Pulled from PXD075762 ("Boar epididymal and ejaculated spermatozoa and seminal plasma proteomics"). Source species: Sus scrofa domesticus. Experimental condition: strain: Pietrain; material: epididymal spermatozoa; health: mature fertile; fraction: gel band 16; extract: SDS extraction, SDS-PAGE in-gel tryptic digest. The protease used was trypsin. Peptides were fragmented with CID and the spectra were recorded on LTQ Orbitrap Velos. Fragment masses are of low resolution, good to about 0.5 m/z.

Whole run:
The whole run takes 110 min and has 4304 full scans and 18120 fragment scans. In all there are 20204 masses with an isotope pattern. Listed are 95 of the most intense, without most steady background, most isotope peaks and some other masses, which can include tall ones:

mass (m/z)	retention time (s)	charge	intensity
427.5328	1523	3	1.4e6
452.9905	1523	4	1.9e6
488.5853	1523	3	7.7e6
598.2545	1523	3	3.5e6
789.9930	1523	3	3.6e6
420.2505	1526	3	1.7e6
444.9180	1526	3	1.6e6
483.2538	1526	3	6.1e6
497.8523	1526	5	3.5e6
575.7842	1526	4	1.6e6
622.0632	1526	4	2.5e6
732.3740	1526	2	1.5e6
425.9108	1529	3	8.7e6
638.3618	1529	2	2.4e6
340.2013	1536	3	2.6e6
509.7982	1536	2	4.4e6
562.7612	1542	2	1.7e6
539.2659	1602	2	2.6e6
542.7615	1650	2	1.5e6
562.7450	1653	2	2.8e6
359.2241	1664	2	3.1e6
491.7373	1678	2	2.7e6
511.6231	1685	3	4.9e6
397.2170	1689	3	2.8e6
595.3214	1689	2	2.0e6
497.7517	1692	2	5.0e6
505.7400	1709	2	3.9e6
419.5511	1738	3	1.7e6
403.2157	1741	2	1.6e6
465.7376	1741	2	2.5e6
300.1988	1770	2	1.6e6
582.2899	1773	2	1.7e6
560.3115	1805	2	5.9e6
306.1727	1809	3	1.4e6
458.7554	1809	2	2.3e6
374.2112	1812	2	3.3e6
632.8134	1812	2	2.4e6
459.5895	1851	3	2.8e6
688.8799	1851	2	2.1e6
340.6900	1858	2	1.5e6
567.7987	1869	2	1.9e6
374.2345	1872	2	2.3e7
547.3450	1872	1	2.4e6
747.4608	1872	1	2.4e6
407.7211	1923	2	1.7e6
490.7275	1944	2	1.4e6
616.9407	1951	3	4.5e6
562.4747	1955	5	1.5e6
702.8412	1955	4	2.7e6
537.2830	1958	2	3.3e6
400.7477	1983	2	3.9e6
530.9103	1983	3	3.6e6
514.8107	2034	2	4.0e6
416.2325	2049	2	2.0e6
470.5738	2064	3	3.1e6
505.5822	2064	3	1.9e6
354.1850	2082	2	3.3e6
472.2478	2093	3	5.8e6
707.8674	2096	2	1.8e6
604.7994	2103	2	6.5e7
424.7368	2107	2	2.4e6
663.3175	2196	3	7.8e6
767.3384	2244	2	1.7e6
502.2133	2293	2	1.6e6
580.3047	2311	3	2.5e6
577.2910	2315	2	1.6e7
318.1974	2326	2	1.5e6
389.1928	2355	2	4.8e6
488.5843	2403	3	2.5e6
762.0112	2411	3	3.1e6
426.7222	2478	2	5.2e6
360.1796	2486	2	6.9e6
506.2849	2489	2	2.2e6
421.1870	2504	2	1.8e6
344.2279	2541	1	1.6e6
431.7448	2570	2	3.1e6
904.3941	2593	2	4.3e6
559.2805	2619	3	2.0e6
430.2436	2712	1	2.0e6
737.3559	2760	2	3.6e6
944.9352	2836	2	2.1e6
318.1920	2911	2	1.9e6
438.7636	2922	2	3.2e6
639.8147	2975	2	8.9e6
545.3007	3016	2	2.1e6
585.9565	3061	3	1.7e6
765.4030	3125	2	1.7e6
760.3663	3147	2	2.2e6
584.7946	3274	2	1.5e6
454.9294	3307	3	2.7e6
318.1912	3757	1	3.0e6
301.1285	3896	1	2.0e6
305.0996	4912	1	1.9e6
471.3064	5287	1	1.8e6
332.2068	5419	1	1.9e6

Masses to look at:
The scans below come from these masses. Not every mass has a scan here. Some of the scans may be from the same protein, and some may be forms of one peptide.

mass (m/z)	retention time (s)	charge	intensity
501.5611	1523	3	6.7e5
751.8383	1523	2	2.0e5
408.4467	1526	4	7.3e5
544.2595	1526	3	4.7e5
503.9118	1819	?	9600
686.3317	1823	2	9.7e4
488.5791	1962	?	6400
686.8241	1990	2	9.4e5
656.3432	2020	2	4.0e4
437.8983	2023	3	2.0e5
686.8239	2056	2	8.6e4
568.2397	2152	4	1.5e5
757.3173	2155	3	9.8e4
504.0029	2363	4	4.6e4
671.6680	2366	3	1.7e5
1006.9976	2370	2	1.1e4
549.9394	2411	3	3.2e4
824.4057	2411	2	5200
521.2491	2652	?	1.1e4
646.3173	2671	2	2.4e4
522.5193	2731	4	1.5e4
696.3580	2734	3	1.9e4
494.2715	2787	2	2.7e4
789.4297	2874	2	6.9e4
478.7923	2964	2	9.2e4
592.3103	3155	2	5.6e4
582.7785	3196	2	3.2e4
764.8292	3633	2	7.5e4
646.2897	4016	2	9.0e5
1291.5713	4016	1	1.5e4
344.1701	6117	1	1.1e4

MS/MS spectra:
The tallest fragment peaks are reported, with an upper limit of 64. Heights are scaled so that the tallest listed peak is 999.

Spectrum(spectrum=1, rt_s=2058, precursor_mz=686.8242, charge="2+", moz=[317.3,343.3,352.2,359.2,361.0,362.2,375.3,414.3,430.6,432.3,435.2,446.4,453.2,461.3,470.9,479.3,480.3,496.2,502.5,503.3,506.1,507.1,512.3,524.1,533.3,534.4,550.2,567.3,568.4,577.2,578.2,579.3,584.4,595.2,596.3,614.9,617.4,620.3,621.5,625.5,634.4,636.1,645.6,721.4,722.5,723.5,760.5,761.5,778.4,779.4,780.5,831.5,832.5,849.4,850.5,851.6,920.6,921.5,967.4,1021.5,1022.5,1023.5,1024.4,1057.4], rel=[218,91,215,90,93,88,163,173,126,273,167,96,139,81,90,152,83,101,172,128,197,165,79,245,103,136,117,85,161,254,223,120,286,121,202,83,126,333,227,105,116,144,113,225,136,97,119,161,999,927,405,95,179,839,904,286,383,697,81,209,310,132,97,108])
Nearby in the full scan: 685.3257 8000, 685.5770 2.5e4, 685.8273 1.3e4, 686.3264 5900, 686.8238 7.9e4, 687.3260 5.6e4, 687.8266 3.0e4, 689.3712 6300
Putative peptide: MGYTAAGTSTN[Deamidated]GIK (0.95)
From: N(4)-(Beta-N-acetylglucosaminyl)-L-asparaginase (A0A8D0JBE0)
Peak labels: 317.3 is y3; 352.2 is b3; 414.3 is y4-18; 432.3 is y4; 435.2 is b4-18; 453.2 is b4; 496.2 is a5; 524.1 is b5; 533.3 is y5; 567.3 is a6; 577.2 is b6-18; 595.2 is b6; 620.3 is y6; 721.4 is y7; 722.5 is y7 M+1; 761.5 is y8-17; 778.4 is y8; 849.4 is y9; 920.6 is y10; 1021.5 is y11

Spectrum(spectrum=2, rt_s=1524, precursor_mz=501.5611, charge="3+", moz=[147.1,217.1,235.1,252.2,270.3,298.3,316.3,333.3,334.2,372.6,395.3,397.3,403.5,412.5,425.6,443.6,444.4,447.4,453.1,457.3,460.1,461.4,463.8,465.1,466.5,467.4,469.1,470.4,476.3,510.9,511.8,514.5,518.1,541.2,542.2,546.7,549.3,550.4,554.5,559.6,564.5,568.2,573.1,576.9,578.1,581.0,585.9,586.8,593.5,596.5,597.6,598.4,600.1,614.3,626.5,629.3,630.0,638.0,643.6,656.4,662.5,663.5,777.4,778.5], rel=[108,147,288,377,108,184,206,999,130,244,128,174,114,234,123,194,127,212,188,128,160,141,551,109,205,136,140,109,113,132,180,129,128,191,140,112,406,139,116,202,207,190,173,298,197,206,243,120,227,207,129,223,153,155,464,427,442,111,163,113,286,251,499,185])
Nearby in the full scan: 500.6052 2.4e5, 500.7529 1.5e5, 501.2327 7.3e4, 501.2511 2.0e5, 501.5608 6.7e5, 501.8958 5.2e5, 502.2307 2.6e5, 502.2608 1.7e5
Putative peptide: NHC[Carbamidomethyl]EGKDLSEWK (0.99)
From: Lysozyme-like protein 1 (LOC100517051, A0A8D0UA14)
Peak labels: 235.1 is b2-17; 252.2 is b2; 333.3 is y2; 463.8 is y11^3+; 541.2 is b4; 549.3 is y4; 550.4 is y4 M+1; 585.9 is b10^2+; 598.4 is b5; 626.5 is y10^2+; 662.5 is y5; 777.4 is y6; 778.5 is y6 M+1

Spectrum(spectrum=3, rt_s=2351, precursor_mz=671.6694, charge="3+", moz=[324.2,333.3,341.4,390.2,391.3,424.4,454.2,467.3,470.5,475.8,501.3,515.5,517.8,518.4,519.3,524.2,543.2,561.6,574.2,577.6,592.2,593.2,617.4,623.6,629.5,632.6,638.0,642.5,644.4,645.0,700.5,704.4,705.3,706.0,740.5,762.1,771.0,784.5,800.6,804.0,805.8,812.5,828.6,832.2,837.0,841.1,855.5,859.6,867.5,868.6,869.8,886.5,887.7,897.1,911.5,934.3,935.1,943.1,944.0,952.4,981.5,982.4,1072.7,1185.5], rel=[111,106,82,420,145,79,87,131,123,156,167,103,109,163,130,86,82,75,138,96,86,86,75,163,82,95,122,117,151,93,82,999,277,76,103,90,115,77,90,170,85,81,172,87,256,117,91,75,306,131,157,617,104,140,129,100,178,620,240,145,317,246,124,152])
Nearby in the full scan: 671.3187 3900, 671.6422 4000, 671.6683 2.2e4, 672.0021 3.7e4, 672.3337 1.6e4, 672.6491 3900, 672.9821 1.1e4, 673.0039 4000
Putative peptide: KIVKETEGM[Oxidation]NYWQGWK (0.99)
From: Lysozyme-like protein 1 (LOC100517051, A0A8D0UA14)
Peak labels: 333.3 is y2; 341.4 is b3; 390.2 is y3; 391.3 is y3 M+1; 501.3 is y4-17; 518.4 is y4; 593.2 is y9^2+; 704.4 is y5; 705.3 is y5 M+1; 812.5 is b13^2+; 828.6 is b7; 837.0 is y13^2+; 841.1 is b14^2+; 867.5 is y6; 868.6 is y6 M+1; 886.5 is y14^2+; 934.3 is b15^2+ or y15-18^2+; 943.1 is y15^2+; 981.5 is y7; 982.4 is y7 M+1; 1185.5 is y9

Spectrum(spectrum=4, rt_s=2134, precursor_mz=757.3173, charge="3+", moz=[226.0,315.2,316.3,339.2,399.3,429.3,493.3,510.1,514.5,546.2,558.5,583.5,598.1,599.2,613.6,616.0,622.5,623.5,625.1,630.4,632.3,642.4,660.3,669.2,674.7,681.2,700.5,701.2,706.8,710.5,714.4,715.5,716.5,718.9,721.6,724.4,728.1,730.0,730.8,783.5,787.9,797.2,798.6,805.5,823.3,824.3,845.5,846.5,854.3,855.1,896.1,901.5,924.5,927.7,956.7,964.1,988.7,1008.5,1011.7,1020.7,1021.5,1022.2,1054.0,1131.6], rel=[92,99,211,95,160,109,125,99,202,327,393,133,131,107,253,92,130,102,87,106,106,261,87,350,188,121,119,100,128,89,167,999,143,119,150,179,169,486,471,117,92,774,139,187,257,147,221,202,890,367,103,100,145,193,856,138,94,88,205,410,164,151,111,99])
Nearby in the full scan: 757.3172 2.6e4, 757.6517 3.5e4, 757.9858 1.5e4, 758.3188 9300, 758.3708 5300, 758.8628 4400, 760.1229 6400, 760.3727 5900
Putative peptide: ETEGM[Oxidation]NYWQGWKNHC[Carbamidomethyl]EGK (0.99)
From: Lysozyme-like protein 1 (LOC100517051, A0A8D0UA14)
Peak labels: 493.3 is y4; 546.2 is b5-18; 558.5 is y9^2+; 622.5 is y10^2+; 630.4 is y5; 660.3 is b6-18; 715.5 is y11^2+; 797.2 is y12^2+; 823.3 is b7-18; 824.3 is b7-18 M+1; 854.3 is y13^2+; 927.7 is y14^2+; 1020.7 is y16^2+

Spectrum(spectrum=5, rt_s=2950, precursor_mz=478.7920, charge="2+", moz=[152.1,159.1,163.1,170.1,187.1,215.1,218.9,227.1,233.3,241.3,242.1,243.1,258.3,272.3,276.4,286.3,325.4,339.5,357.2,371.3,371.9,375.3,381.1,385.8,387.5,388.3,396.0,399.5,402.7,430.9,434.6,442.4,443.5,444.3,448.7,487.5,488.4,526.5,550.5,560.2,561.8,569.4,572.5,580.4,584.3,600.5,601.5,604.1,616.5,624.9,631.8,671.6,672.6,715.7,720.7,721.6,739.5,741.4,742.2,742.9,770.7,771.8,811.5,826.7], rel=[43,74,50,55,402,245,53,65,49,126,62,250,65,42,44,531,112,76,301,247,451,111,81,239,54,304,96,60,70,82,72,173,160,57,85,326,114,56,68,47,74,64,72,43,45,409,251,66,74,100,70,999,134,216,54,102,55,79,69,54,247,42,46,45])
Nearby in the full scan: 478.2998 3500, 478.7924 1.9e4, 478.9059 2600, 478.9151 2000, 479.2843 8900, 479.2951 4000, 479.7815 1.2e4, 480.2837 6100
Putative peptide: DAVAIVGIAK (0.99)
From: Inactive serine protease 54 (A0A8D0N7A2)
Peak labels: 159.1 is a2; 187.1 is b2; 258.3 is a3; 286.3 is b3; 357.2 is b4; 371.3 is y4-17; 385.8 is y8^2+; 388.3 is y4; 487.5 is y5; 488.4 is y5 M+1; 569.4 is b6; 600.5 is y6; 671.6 is y7; 672.6 is y7 M+1; 721.6 is b8-18; 739.5 is b8; 770.7 is y8; 771.8 is y8 M+1

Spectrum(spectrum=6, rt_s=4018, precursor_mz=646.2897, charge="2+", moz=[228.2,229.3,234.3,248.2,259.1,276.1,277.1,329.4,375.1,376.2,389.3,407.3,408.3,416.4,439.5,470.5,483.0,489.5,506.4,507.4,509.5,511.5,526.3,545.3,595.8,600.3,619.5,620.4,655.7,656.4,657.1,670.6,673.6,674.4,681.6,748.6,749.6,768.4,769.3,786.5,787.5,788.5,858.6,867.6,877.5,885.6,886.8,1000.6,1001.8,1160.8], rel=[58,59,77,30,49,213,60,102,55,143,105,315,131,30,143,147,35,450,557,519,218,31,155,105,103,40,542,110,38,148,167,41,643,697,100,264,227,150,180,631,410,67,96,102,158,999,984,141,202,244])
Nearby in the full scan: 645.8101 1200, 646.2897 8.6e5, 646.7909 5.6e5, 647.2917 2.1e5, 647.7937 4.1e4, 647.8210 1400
Putative peptide: SEPTEEIVDC[Carbamidomethyl]I (0.99)
From: N(4)-(Beta-N-acetylglucosaminyl)-L-asparaginase (A0A8D0JBE0)
Peak labels: 389.3 is y3-18; 407.3 is y3; 506.4 is y4; 526.3 is b5-18; 619.5 is y5; 620.4 is y5 M+1; 673.6 is b6; 748.6 is y6; 786.5 is b7; 787.5 is b7 M+1; 867.6 is b8-18; 877.5 is y7; 885.6 is b8; 1000.6 is b9; 1160.8 is b10

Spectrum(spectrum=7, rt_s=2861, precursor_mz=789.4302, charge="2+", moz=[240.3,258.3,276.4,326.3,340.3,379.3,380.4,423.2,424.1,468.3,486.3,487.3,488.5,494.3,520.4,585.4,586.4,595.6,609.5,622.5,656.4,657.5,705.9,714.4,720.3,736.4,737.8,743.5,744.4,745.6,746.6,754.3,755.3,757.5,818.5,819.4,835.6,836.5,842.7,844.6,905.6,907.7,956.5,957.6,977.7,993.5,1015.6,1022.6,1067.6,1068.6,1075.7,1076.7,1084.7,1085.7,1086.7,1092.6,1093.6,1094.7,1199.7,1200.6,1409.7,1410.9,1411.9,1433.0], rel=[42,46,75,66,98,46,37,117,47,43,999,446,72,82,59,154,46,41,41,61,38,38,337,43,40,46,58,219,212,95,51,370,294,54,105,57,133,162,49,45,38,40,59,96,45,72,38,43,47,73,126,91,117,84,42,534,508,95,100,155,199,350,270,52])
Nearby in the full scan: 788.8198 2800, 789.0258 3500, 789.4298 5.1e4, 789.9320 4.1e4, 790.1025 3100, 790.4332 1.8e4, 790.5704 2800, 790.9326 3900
Putative peptide: APPLDQNVSAVPIEK (0.99)
From: Transmembrane protein 202 (A0A8D1WHP6)
Peak labels: 258.3 is y2-18; 379.3 is b4; 468.3 is y4-18; 486.3 is y4; 487.3 is y4 M+1; 494.3 is b5; 585.4 is y5; 586.4 is y5 M+1; 622.5 is b6; 656.4 is y6; 736.4 is b7; 743.5 is y7; 754.3 is y14^2+; 818.5 is b8-17; 819.4 is b8-17 M+1; 835.6 is b8; 842.7 is y8; 905.6 is b9-17; 956.5 is y9; 993.5 is b10; 1067.6 is y10-17; 1075.7 is b11-17; 1076.7 is b11-17 M+1; 1084.7 is y10; 1085.7 is y10 M+1; 1092.6 is b11; 1199.7 is y11; 1409.7 is y13

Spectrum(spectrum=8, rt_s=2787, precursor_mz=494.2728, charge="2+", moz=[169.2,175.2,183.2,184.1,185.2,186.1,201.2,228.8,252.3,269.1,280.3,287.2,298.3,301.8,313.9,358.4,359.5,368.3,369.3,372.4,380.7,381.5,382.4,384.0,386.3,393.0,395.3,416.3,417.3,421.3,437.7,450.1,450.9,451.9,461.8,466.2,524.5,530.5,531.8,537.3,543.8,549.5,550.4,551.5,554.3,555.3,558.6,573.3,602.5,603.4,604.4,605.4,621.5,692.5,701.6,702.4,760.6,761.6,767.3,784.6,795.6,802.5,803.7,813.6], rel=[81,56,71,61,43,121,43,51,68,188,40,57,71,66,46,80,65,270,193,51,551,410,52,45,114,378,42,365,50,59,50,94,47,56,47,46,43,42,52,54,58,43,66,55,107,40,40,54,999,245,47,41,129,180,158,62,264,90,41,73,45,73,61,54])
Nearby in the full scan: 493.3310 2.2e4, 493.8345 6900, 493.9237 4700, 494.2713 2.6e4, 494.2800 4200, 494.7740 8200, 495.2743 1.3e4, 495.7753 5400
Putative peptide: ANTVWGALR (0.99)
From: Beta-hexosaminidase subunit beta (HEXB, Q29548)
Peak labels: 169.2 is b2-17; 175.2 is y1; 186.1 is b2; 269.1 is b3-18; 287.2 is b3; 368.3 is b4-18; 386.3 is b4; 393.0 is y7-18^2+; 416.3 is y4; 417.3 is y4 M+1; 450.1 is y8-18^2+; 554.3 is b5-18; 602.5 is y5; 603.4 is y5 M+1; 701.6 is y6; 784.6 is y7-18; 802.5 is y7; 813.6 is b8

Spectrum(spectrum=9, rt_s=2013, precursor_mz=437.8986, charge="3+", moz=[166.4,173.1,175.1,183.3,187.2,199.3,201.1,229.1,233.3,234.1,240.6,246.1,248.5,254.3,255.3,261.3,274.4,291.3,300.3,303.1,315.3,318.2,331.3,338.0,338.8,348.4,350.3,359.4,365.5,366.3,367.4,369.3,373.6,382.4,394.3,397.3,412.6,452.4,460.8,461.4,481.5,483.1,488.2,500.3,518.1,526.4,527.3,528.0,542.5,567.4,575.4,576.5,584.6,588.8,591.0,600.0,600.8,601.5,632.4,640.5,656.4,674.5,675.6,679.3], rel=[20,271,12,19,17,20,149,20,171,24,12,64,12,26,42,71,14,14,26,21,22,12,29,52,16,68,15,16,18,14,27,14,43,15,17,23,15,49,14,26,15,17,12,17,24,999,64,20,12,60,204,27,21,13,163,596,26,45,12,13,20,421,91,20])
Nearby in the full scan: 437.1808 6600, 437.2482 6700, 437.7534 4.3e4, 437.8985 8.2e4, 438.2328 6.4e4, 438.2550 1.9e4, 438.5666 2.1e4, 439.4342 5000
Putative peptide: IFSRAGLDNYR (0.99)
From: Lysozyme-like protein 1 (LOC100517051, A0A8D0UA14)
Peak labels: 233.3 is a2; 261.3 is b2; 348.4 is b3; 452.4 is y3; 526.4 is y9^2+; 567.4 is y4; 575.4 is b5; 576.5 is b5 M+1; 591.0 is y10-18^2+; 600.0 is y10^2+

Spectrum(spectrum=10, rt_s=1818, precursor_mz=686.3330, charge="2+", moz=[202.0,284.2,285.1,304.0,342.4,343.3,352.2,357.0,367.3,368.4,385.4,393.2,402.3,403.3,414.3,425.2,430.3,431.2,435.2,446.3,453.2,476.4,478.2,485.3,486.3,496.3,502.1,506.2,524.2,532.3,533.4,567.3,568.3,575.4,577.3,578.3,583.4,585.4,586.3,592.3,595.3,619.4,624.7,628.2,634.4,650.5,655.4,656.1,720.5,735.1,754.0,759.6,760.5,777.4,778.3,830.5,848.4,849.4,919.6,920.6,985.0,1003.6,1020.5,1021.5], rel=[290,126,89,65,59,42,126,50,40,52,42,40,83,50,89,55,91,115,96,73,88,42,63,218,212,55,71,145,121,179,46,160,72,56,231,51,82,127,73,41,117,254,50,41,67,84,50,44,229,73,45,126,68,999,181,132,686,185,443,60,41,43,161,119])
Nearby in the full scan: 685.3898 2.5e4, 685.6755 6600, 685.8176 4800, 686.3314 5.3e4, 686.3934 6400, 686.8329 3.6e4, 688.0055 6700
Compared with scan 1, the neutral mass is about 0.98 Da lighter. Shared peaks include scan 1's b3, b4, b5 and b6.
Putative peptide: MGYTAAGTSTNGIK (0.99)
From: N(4)-(Beta-N-acetylglucosaminyl)-L-asparaginase (A0A8D0JBE0)
Peak labels: 352.2 is b3; 414.3 is y4-17; 425.2 is a4; 431.2 is y4; 435.2 is b4-18; 453.2 is b4; 496.3 is a5; 506.2 is b5-18; 524.2 is b5; 532.3 is y5; 533.4 is y5 M+1; 567.3 is a6; 577.3 is b6-18; 578.3 is b6-18 M+1; 592.3 is y12^2+; 595.3 is b6; 619.4 is y6; 720.5 is y7; 777.4 is y8; 778.3 is y8 M+1; 830.5 is y9-18; 848.4 is y9; 849.4 is y9 M+1; 919.6 is y10; 920.6 is y10 M+1; 1003.6 is y11-17; 1020.5 is y11; 1021.5 is y11 M+1

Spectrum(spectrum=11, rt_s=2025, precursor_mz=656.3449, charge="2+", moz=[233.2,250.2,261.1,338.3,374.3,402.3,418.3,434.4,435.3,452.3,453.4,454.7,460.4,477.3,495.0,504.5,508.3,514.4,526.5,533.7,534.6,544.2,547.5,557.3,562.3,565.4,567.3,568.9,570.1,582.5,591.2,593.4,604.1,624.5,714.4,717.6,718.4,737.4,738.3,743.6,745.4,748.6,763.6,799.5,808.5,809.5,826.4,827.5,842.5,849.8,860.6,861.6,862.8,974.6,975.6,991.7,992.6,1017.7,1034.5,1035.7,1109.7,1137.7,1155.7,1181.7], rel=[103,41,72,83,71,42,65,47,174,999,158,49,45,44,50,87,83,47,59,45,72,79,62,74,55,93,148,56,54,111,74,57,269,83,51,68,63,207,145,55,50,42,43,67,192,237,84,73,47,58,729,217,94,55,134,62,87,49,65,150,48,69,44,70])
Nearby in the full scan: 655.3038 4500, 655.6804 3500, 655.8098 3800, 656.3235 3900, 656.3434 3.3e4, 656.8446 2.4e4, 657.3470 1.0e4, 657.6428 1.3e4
The same neutral mass as scan 9, in a different charge state and at about the same time. The peaks in common include that scan's b2, y3, y4 and y9^2+.
Putative peptide: IFSRAGLDNYR (0.99)
From: Lysozyme-like protein 1 (LOC100517051, A0A8D0UA14)
Peak labels: 233.2 is a2; 261.1 is b2; 338.3 is y2; 434.4 is y3-18; 435.3 is y3-17; 452.3 is y3; 453.4 is y3 M+1; 504.5 is b4; 526.5 is y9^2+; 547.5 is a5; 567.3 is y4; 717.6 is a7; 737.4 is y6; 745.4 is b7; 808.5 is y7; 842.5 is b8-18; 860.6 is b8; 861.6 is b8 M+1; 974.6 is b9; 1109.7 is a10; 1137.7 is b10; 1181.7 is y10-17

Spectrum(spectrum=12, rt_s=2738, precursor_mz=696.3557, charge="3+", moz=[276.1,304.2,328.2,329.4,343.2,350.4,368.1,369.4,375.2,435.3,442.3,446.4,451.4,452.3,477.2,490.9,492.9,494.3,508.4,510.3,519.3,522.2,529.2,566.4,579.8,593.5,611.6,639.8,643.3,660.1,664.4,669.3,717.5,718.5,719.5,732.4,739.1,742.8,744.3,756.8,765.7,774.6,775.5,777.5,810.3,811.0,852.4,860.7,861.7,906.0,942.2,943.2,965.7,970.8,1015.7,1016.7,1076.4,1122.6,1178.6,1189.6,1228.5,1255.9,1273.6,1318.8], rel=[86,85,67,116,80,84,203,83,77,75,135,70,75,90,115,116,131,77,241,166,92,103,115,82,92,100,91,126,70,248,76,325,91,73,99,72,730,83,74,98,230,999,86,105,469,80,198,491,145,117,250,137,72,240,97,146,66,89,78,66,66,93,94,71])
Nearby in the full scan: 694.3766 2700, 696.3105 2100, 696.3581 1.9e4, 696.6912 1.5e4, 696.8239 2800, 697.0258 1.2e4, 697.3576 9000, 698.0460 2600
Putative peptide: M[Oxidation]GYTAAGTSTN[Deamidated]GIKFKIPGR (0.95)
From: N(4)-(Beta-N-acetylglucosaminyl)-L-asparaginase (A0A8D0JBE0)
Peak labels: 329.4 is y3; 368.1 is b3; 442.3 is y4; 451.4 is b4-18; 508.4 is y9^2+; 522.2 is b5-18; 660.1 is y12^2+; 717.5 is y6; 739.1 is y14^2+; 765.7 is y15-18^2+; 774.6 is y15^2+; 810.3 is y16^2+; 860.7 is y17^2+; 942.2 is y18^2+; 970.8 is y19^2+; 1015.7 is y9; 1318.8 is y12

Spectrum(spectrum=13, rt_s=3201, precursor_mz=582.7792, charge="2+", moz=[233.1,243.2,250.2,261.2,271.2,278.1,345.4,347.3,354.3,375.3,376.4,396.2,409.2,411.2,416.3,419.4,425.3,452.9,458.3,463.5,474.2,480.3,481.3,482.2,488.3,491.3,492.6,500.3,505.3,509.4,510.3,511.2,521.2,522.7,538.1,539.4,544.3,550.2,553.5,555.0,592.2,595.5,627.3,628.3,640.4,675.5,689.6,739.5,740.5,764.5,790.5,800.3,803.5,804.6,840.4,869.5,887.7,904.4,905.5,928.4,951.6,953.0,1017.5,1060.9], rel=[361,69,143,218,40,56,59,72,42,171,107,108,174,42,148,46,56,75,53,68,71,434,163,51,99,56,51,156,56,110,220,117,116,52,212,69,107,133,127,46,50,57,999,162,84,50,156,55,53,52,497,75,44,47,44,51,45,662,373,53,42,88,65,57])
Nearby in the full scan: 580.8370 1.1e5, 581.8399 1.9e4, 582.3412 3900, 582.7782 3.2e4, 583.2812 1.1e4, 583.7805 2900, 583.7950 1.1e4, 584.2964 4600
Putative peptide: FLNYFASM[Oxidation]R (0.99)
From: NADH dehydrogenase [ubiquinone] 1 alpha subcomplex subunit 9, mitochondrial (NDUFA9, A0A287AE88)
Peak labels: 233.1 is a2; 243.2 is b2-18; 261.2 is b2; 347.3 is a3; 375.3 is b3; 409.2 is y3; 452.9 is y7^2+; 480.3 is y4; 481.3 is y4 M+1; 500.3 is y8-18^2+; 509.4 is y8^2+; 510.3 is a4; 627.3 is y5; 628.3 is y5 M+1; 739.5 is b6-17; 790.5 is y6; 904.4 is y7; 905.5 is y7 M+1; 1017.5 is y8

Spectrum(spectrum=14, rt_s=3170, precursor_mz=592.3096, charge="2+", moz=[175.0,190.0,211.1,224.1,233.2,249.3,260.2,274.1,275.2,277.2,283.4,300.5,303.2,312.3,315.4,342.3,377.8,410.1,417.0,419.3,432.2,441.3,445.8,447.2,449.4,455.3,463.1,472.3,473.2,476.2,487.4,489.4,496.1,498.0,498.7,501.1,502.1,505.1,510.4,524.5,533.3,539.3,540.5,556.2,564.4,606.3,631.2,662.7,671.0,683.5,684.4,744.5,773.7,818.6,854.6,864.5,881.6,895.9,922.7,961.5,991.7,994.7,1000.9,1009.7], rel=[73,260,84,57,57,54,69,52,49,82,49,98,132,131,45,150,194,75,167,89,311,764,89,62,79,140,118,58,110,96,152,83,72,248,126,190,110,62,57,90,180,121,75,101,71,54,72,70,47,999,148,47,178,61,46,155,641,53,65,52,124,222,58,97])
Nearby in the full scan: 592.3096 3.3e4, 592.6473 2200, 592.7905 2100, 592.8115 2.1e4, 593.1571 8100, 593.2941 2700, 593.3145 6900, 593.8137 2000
Putative peptide: [Acetyl]-M[Oxidation]LPTPPSQVR (0.95)
From: Ferritin (A0A8D0JSV7)
Peak labels: 190.0 is b1; 274.1 is y2; 303.2 is b2; 342.3 is y6^2+; 432.2 is y8-18^2+; 441.3 is y8^2+; 472.3 is y4-17; 473.2 is a4; 489.4 is y4; 498.0 is y9^2+; 683.5 is y6; 684.4 is y6 M+1; 864.5 is y8-17; 881.6 is y8; 994.7 is y9

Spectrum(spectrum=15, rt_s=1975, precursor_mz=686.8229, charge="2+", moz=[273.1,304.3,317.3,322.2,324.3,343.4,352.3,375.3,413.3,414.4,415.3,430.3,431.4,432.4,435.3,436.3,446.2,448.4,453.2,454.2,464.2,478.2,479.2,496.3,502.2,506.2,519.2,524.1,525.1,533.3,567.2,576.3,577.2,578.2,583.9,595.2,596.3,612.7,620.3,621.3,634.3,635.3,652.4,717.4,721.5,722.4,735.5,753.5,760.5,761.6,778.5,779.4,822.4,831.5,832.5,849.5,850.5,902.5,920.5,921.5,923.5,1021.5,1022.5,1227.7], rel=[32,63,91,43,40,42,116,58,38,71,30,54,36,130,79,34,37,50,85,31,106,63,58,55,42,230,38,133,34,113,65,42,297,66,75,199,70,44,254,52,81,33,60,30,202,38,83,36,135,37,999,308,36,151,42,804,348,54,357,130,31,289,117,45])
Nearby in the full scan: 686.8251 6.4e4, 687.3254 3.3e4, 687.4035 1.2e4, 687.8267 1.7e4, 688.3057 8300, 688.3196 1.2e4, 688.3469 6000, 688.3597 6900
Same precursor as scan 1. Recurring here: scan 1's y4, y5, y6, y7, y8, y9, y10 and y11.
Putative peptide: MGYTAAGTSTN[Deamidated]GIK (0.95)
From: N(4)-(Beta-N-acetylglucosaminyl)-L-asparaginase (A0A8D0JBE0)
Peak labels: 317.3 is y3; 324.3 is a3; 352.3 is y7-18^2+ or b3; 414.4 is y4-18; 432.4 is y4; 435.3 is b4-18; 453.2 is b4; 454.2 is b4 M+1; 496.3 is a5; 506.2 is b5-18; 524.1 is b5; 525.1 is b5 M+1; 533.3 is y5; 567.2 is a6; 577.2 is b6-18; 595.2 is b6; 596.3 is b6 M+1; 620.3 is y6; 634.3 is b7-18; 635.3 is b7-18 M+1; 652.4 is b7; 721.5 is y7; 722.4 is y7 M+1; 735.5 is b8-18; 753.5 is b8; 760.5 is y8-18; 761.6 is y8-18 M+1; 778.5 is y8; 779.4 is y8 M+1; 822.4 is b9-18; 831.5 is y9-18; 849.5 is y9; 850.5 is y9 M+1; 902.5 is y10-18; 920.5 is y10; 921.5 is y10 M+1; 923.5 is b10-18; 1021.5 is y11; 1022.5 is y11 M+1

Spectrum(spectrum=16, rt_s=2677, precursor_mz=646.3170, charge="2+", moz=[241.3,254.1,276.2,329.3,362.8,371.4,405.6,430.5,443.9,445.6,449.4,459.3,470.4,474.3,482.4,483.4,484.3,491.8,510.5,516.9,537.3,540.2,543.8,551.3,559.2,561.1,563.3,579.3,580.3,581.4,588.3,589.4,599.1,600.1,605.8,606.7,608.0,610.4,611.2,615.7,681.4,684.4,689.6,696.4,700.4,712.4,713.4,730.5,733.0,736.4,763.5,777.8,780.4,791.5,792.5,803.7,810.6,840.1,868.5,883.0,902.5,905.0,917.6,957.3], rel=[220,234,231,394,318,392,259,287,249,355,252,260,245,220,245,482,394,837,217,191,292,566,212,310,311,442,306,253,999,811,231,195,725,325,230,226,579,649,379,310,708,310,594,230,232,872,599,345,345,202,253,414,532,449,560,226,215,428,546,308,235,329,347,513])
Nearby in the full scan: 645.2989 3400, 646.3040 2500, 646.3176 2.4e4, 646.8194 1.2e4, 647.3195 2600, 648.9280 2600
Putative peptide: [Gln->pyro-Glu]-QLQEETPPGGPR (0.99)
From: NADH dehydrogenase [ubiquinone] 1 beta subcomplex subunit 9 (A0A8D1V2C8)
Peak labels: 329.3 is y3; 470.4 is y9^2+; 482.4 is b4; 483.4 is y5; 580.3 is y6; 681.4 is y7; 712.4 is b6; 810.6 is y8

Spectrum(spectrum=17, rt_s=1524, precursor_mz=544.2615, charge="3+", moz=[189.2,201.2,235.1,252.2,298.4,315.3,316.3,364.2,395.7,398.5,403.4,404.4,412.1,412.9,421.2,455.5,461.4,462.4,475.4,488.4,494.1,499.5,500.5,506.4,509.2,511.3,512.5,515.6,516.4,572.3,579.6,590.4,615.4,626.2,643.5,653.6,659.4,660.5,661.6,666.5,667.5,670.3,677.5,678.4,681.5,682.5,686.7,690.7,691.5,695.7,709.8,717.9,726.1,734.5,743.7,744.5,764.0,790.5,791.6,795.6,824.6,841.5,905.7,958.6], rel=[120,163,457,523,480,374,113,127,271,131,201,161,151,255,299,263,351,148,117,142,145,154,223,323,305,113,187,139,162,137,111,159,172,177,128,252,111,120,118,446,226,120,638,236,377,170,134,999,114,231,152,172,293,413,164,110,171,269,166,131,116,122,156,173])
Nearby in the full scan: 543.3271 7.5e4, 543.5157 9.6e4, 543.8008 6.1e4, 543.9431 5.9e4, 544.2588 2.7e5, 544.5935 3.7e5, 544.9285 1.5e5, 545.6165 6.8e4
Relative to scan 2, this peptide measures about 128.10 Da heavier. Recurring here: scan 2's b2. Moved by the same mass, divided by the ion's charge: scan 2's y2 to 461.4 (y3 here), y4 to 677.5 (y5 here), y5 to 790.5 (y6 here), y10^2+ to 690.7 (y11^2+ here), y11^3+ to 506.4 (y12^3+ here).
Putative peptide: NHC[Carbamidomethyl]EGKDLSEWKK (0.99)
From: Lysozyme-like protein 1 (LOC100517051, A0A8D0UA14)
Peak labels: 252.2 is b2; 395.7 is y6^2+; 421.2 is b7^2+; 461.4 is y3; 462.4 is y3 M+1; 506.4 is y12^3+; 590.4 is y4; 677.5 is y5; 678.4 is y5 M+1; 690.7 is y11^2+; 790.5 is y6; 791.6 is y6 M+1; 841.5 is b7

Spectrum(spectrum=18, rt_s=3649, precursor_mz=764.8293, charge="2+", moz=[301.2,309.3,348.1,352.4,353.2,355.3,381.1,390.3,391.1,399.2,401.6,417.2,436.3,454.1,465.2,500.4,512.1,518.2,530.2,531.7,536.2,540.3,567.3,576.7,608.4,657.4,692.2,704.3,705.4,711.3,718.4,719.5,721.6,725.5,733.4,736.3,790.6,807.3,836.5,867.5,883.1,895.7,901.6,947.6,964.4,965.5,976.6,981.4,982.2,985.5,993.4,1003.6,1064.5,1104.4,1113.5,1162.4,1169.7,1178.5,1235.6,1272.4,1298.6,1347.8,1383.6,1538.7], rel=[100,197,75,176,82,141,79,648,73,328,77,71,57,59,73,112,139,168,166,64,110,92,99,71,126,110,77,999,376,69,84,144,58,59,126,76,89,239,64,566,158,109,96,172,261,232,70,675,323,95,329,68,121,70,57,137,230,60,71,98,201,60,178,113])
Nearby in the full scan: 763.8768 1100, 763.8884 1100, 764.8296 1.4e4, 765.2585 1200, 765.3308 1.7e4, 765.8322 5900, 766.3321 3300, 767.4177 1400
Against scan 3, the neutral mass is about 484.34 Da lighter. Recurring here: scan 3's y3, y4, y5, y6 and y7.
Putative peptide: ETEGMNYWQGWK (0.99)
From: Lysozyme-like protein 1 (LOC100517051, A0A8D0UA14)
Peak labels: 390.3 is y3; 399.2 is b4-18; 417.2 is b4; 500.4 is y4-18; 518.2 is y4; 530.2 is b5-18; 704.3 is y5; 705.4 is y5 M+1; 807.3 is b7-18; 867.5 is y6; 964.4 is y7-17; 981.4 is y7; 982.2 is y7 M+1; 993.4 is b8-18; 1169.7 is y9; 1178.5 is b10-18; 1298.6 is y10

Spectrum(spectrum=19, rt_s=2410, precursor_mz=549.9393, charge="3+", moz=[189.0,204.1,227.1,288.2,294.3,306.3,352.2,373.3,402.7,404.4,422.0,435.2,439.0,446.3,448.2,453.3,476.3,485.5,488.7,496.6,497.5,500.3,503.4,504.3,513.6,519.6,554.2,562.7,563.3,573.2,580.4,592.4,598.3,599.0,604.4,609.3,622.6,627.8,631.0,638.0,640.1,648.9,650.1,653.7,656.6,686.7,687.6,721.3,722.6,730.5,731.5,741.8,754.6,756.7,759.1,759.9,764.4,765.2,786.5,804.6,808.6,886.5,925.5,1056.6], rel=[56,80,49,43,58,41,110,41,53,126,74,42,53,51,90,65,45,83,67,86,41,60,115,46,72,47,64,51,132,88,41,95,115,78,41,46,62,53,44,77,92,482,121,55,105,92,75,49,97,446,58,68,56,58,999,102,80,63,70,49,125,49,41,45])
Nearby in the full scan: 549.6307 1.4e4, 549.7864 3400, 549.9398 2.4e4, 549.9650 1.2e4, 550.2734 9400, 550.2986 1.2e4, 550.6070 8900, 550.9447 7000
Relative to scan 1, this peptide measures about 275.16 Da heavier. Recurring here: that scan's b3 and b4. Moved by the same mass: that scan's y3 to 592.4 (y5 here), y5 to 808.6 (y7 here).
Putative peptide: MGYTAAGTSTN[Deamidated]GIKFK (0.95)
From: N(4)-(Beta-N-acetylglucosaminyl)-L-asparaginase (A0A8D0JBE0)
Peak labels: 189.0 is b2; 294.3 is y2; 352.2 is b3; 404.4 is y3-18; 435.2 is b4-18; 448.2 is y8^2+; 453.3 is b4; 592.4 is y5; 598.3 is y12^2+; 640.1 is y13-18^2+; 648.9 is y13^2+; 730.5 is y14^2+; 759.1 is y15^2+; 808.6 is y7; 1056.6 is b11

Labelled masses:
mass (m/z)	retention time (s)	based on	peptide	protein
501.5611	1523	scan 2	NHC[Carbamidomethyl]EGKDLSEWK	Lysozyme-like protein 1 (A0A8D0UA14)
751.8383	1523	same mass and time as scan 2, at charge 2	NHC[Carbamidomethyl]EGKDLSEWK	Lysozyme-like protein 1 (A0A8D0UA14)
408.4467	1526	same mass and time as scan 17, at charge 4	NHC[Carbamidomethyl]EGKDLSEWKK	Lysozyme-like protein 1 (A0A8D0UA14)
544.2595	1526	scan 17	NHC[Carbamidomethyl]EGKDLSEWKK	Lysozyme-like protein 1 (A0A8D0UA14)
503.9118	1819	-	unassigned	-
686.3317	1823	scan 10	MGYTAAGTSTNGIK	N(4)-(Beta-N-acetylglucosaminyl)-L-asparaginase (A0A8D0JBE0)
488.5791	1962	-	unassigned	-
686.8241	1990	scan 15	MGYTAAGTSTN[Deamidated]GIK	N(4)-(Beta-N-acetylglucosaminyl)-L-asparaginase (A0A8D0JBE0)
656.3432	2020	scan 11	IFSRAGLDNYR	Lysozyme-like protein 1 (A0A8D0UA14)
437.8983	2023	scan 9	IFSRAGLDNYR	Lysozyme-like protein 1 (A0A8D0UA14)
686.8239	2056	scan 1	MGYTAAGTSTN[Deamidated]GIK	N(4)-(Beta-N-acetylglucosaminyl)-L-asparaginase (A0A8D0JBE0)
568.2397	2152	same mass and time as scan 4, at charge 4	ETEGM[Oxidation]NYWQGWKNHC[Carbamidomethyl]EGK	Lysozyme-like protein 1 (A0A8D0UA14)
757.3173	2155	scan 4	ETEGM[Oxidation]NYWQGWKNHC[Carbamidomethyl]EGK	Lysozyme-like protein 1 (A0A8D0UA14)
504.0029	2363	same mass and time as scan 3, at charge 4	KIVKETEGM[Oxidation]NYWQGWK	Lysozyme-like protein 1 (A0A8D0UA14)
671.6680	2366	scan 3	KIVKETEGM[Oxidation]NYWQGWK	Lysozyme-like protein 1 (A0A8D0UA14)
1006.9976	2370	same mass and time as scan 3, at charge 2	KIVKETEGM[Oxidation]NYWQGWK	Lysozyme-like protein 1 (A0A8D0UA14)
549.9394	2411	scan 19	MGYTAAGTSTN[Deamidated]GIKFK	N(4)-(Beta-N-acetylglucosaminyl)-L-asparaginase (A0A8D0JBE0)
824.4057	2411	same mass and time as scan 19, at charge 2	MGYTAAGTSTN[Deamidated]GIKFK	N(4)-(Beta-N-acetylglucosaminyl)-L-asparaginase (A0A8D0JBE0)
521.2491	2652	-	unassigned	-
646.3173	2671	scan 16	[Gln->pyro-Glu]-QLQEETPPGGPR	NADH dehydrogenase [ubiquinone] 1 beta subcomplex subunit 9 (A0A8D1V2C8)
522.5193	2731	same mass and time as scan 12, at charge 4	M[Oxidation]GYTAAGTSTN[Deamidated]GIKFKIPGR	N(4)-(Beta-N-acetylglucosaminyl)-L-asparaginase (A0A8D0JBE0)
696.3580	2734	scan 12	M[Oxidation]GYTAAGTSTN[Deamidated]GIKFKIPGR	N(4)-(Beta-N-acetylglucosaminyl)-L-asparaginase (A0A8D0JBE0)
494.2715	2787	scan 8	ANTVWGALR	HEXB
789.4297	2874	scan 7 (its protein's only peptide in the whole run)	APPLDQNVSAVPIEK	Transmembrane protein 202 (A0A8D1WHP6) (rests on one peptide)
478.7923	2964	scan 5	DAVAIVGIAK	Inactive serine protease 54 (A0A8D0N7A2)
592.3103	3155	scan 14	[Acetyl]-M[Oxidation]LPTPPSQVR	Ferritin (A0A8D0JSV7)
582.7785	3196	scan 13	FLNYFASM[Oxidation]R	NDUFA9
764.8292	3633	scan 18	ETEGMNYWQGWK	Lysozyme-like protein 1 (A0A8D0UA14)
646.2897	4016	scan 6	SEPTEEIVDC[Carbamidomethyl]I	N(4)-(Beta-N-acetylglucosaminyl)-L-asparaginase (A0A8D0JBE0)
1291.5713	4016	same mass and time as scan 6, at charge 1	SEPTEEIVDC[Carbamidomethyl]I	N(4)-(Beta-N-acetylglucosaminyl)-L-asparaginase (A0A8D0JBE0)
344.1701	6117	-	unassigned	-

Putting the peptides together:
- Scans 1, 6, 10, 12, 15 and 19: 4 peptides of N(4)-(Beta-N-acetylglucosaminyl)-L-asparaginase (A0A8D0JBE0). These scans cover residues 212-231 and 333-343 of its 343 residues.
- Scans 2, 3, 4, 9, 11, 17 and 18: 6 peptides of Lysozyme-like protein 1 (LOC100517051, A0A8D0UA14). These scans cover residues 30-40 and 115-143 of its 148 residues.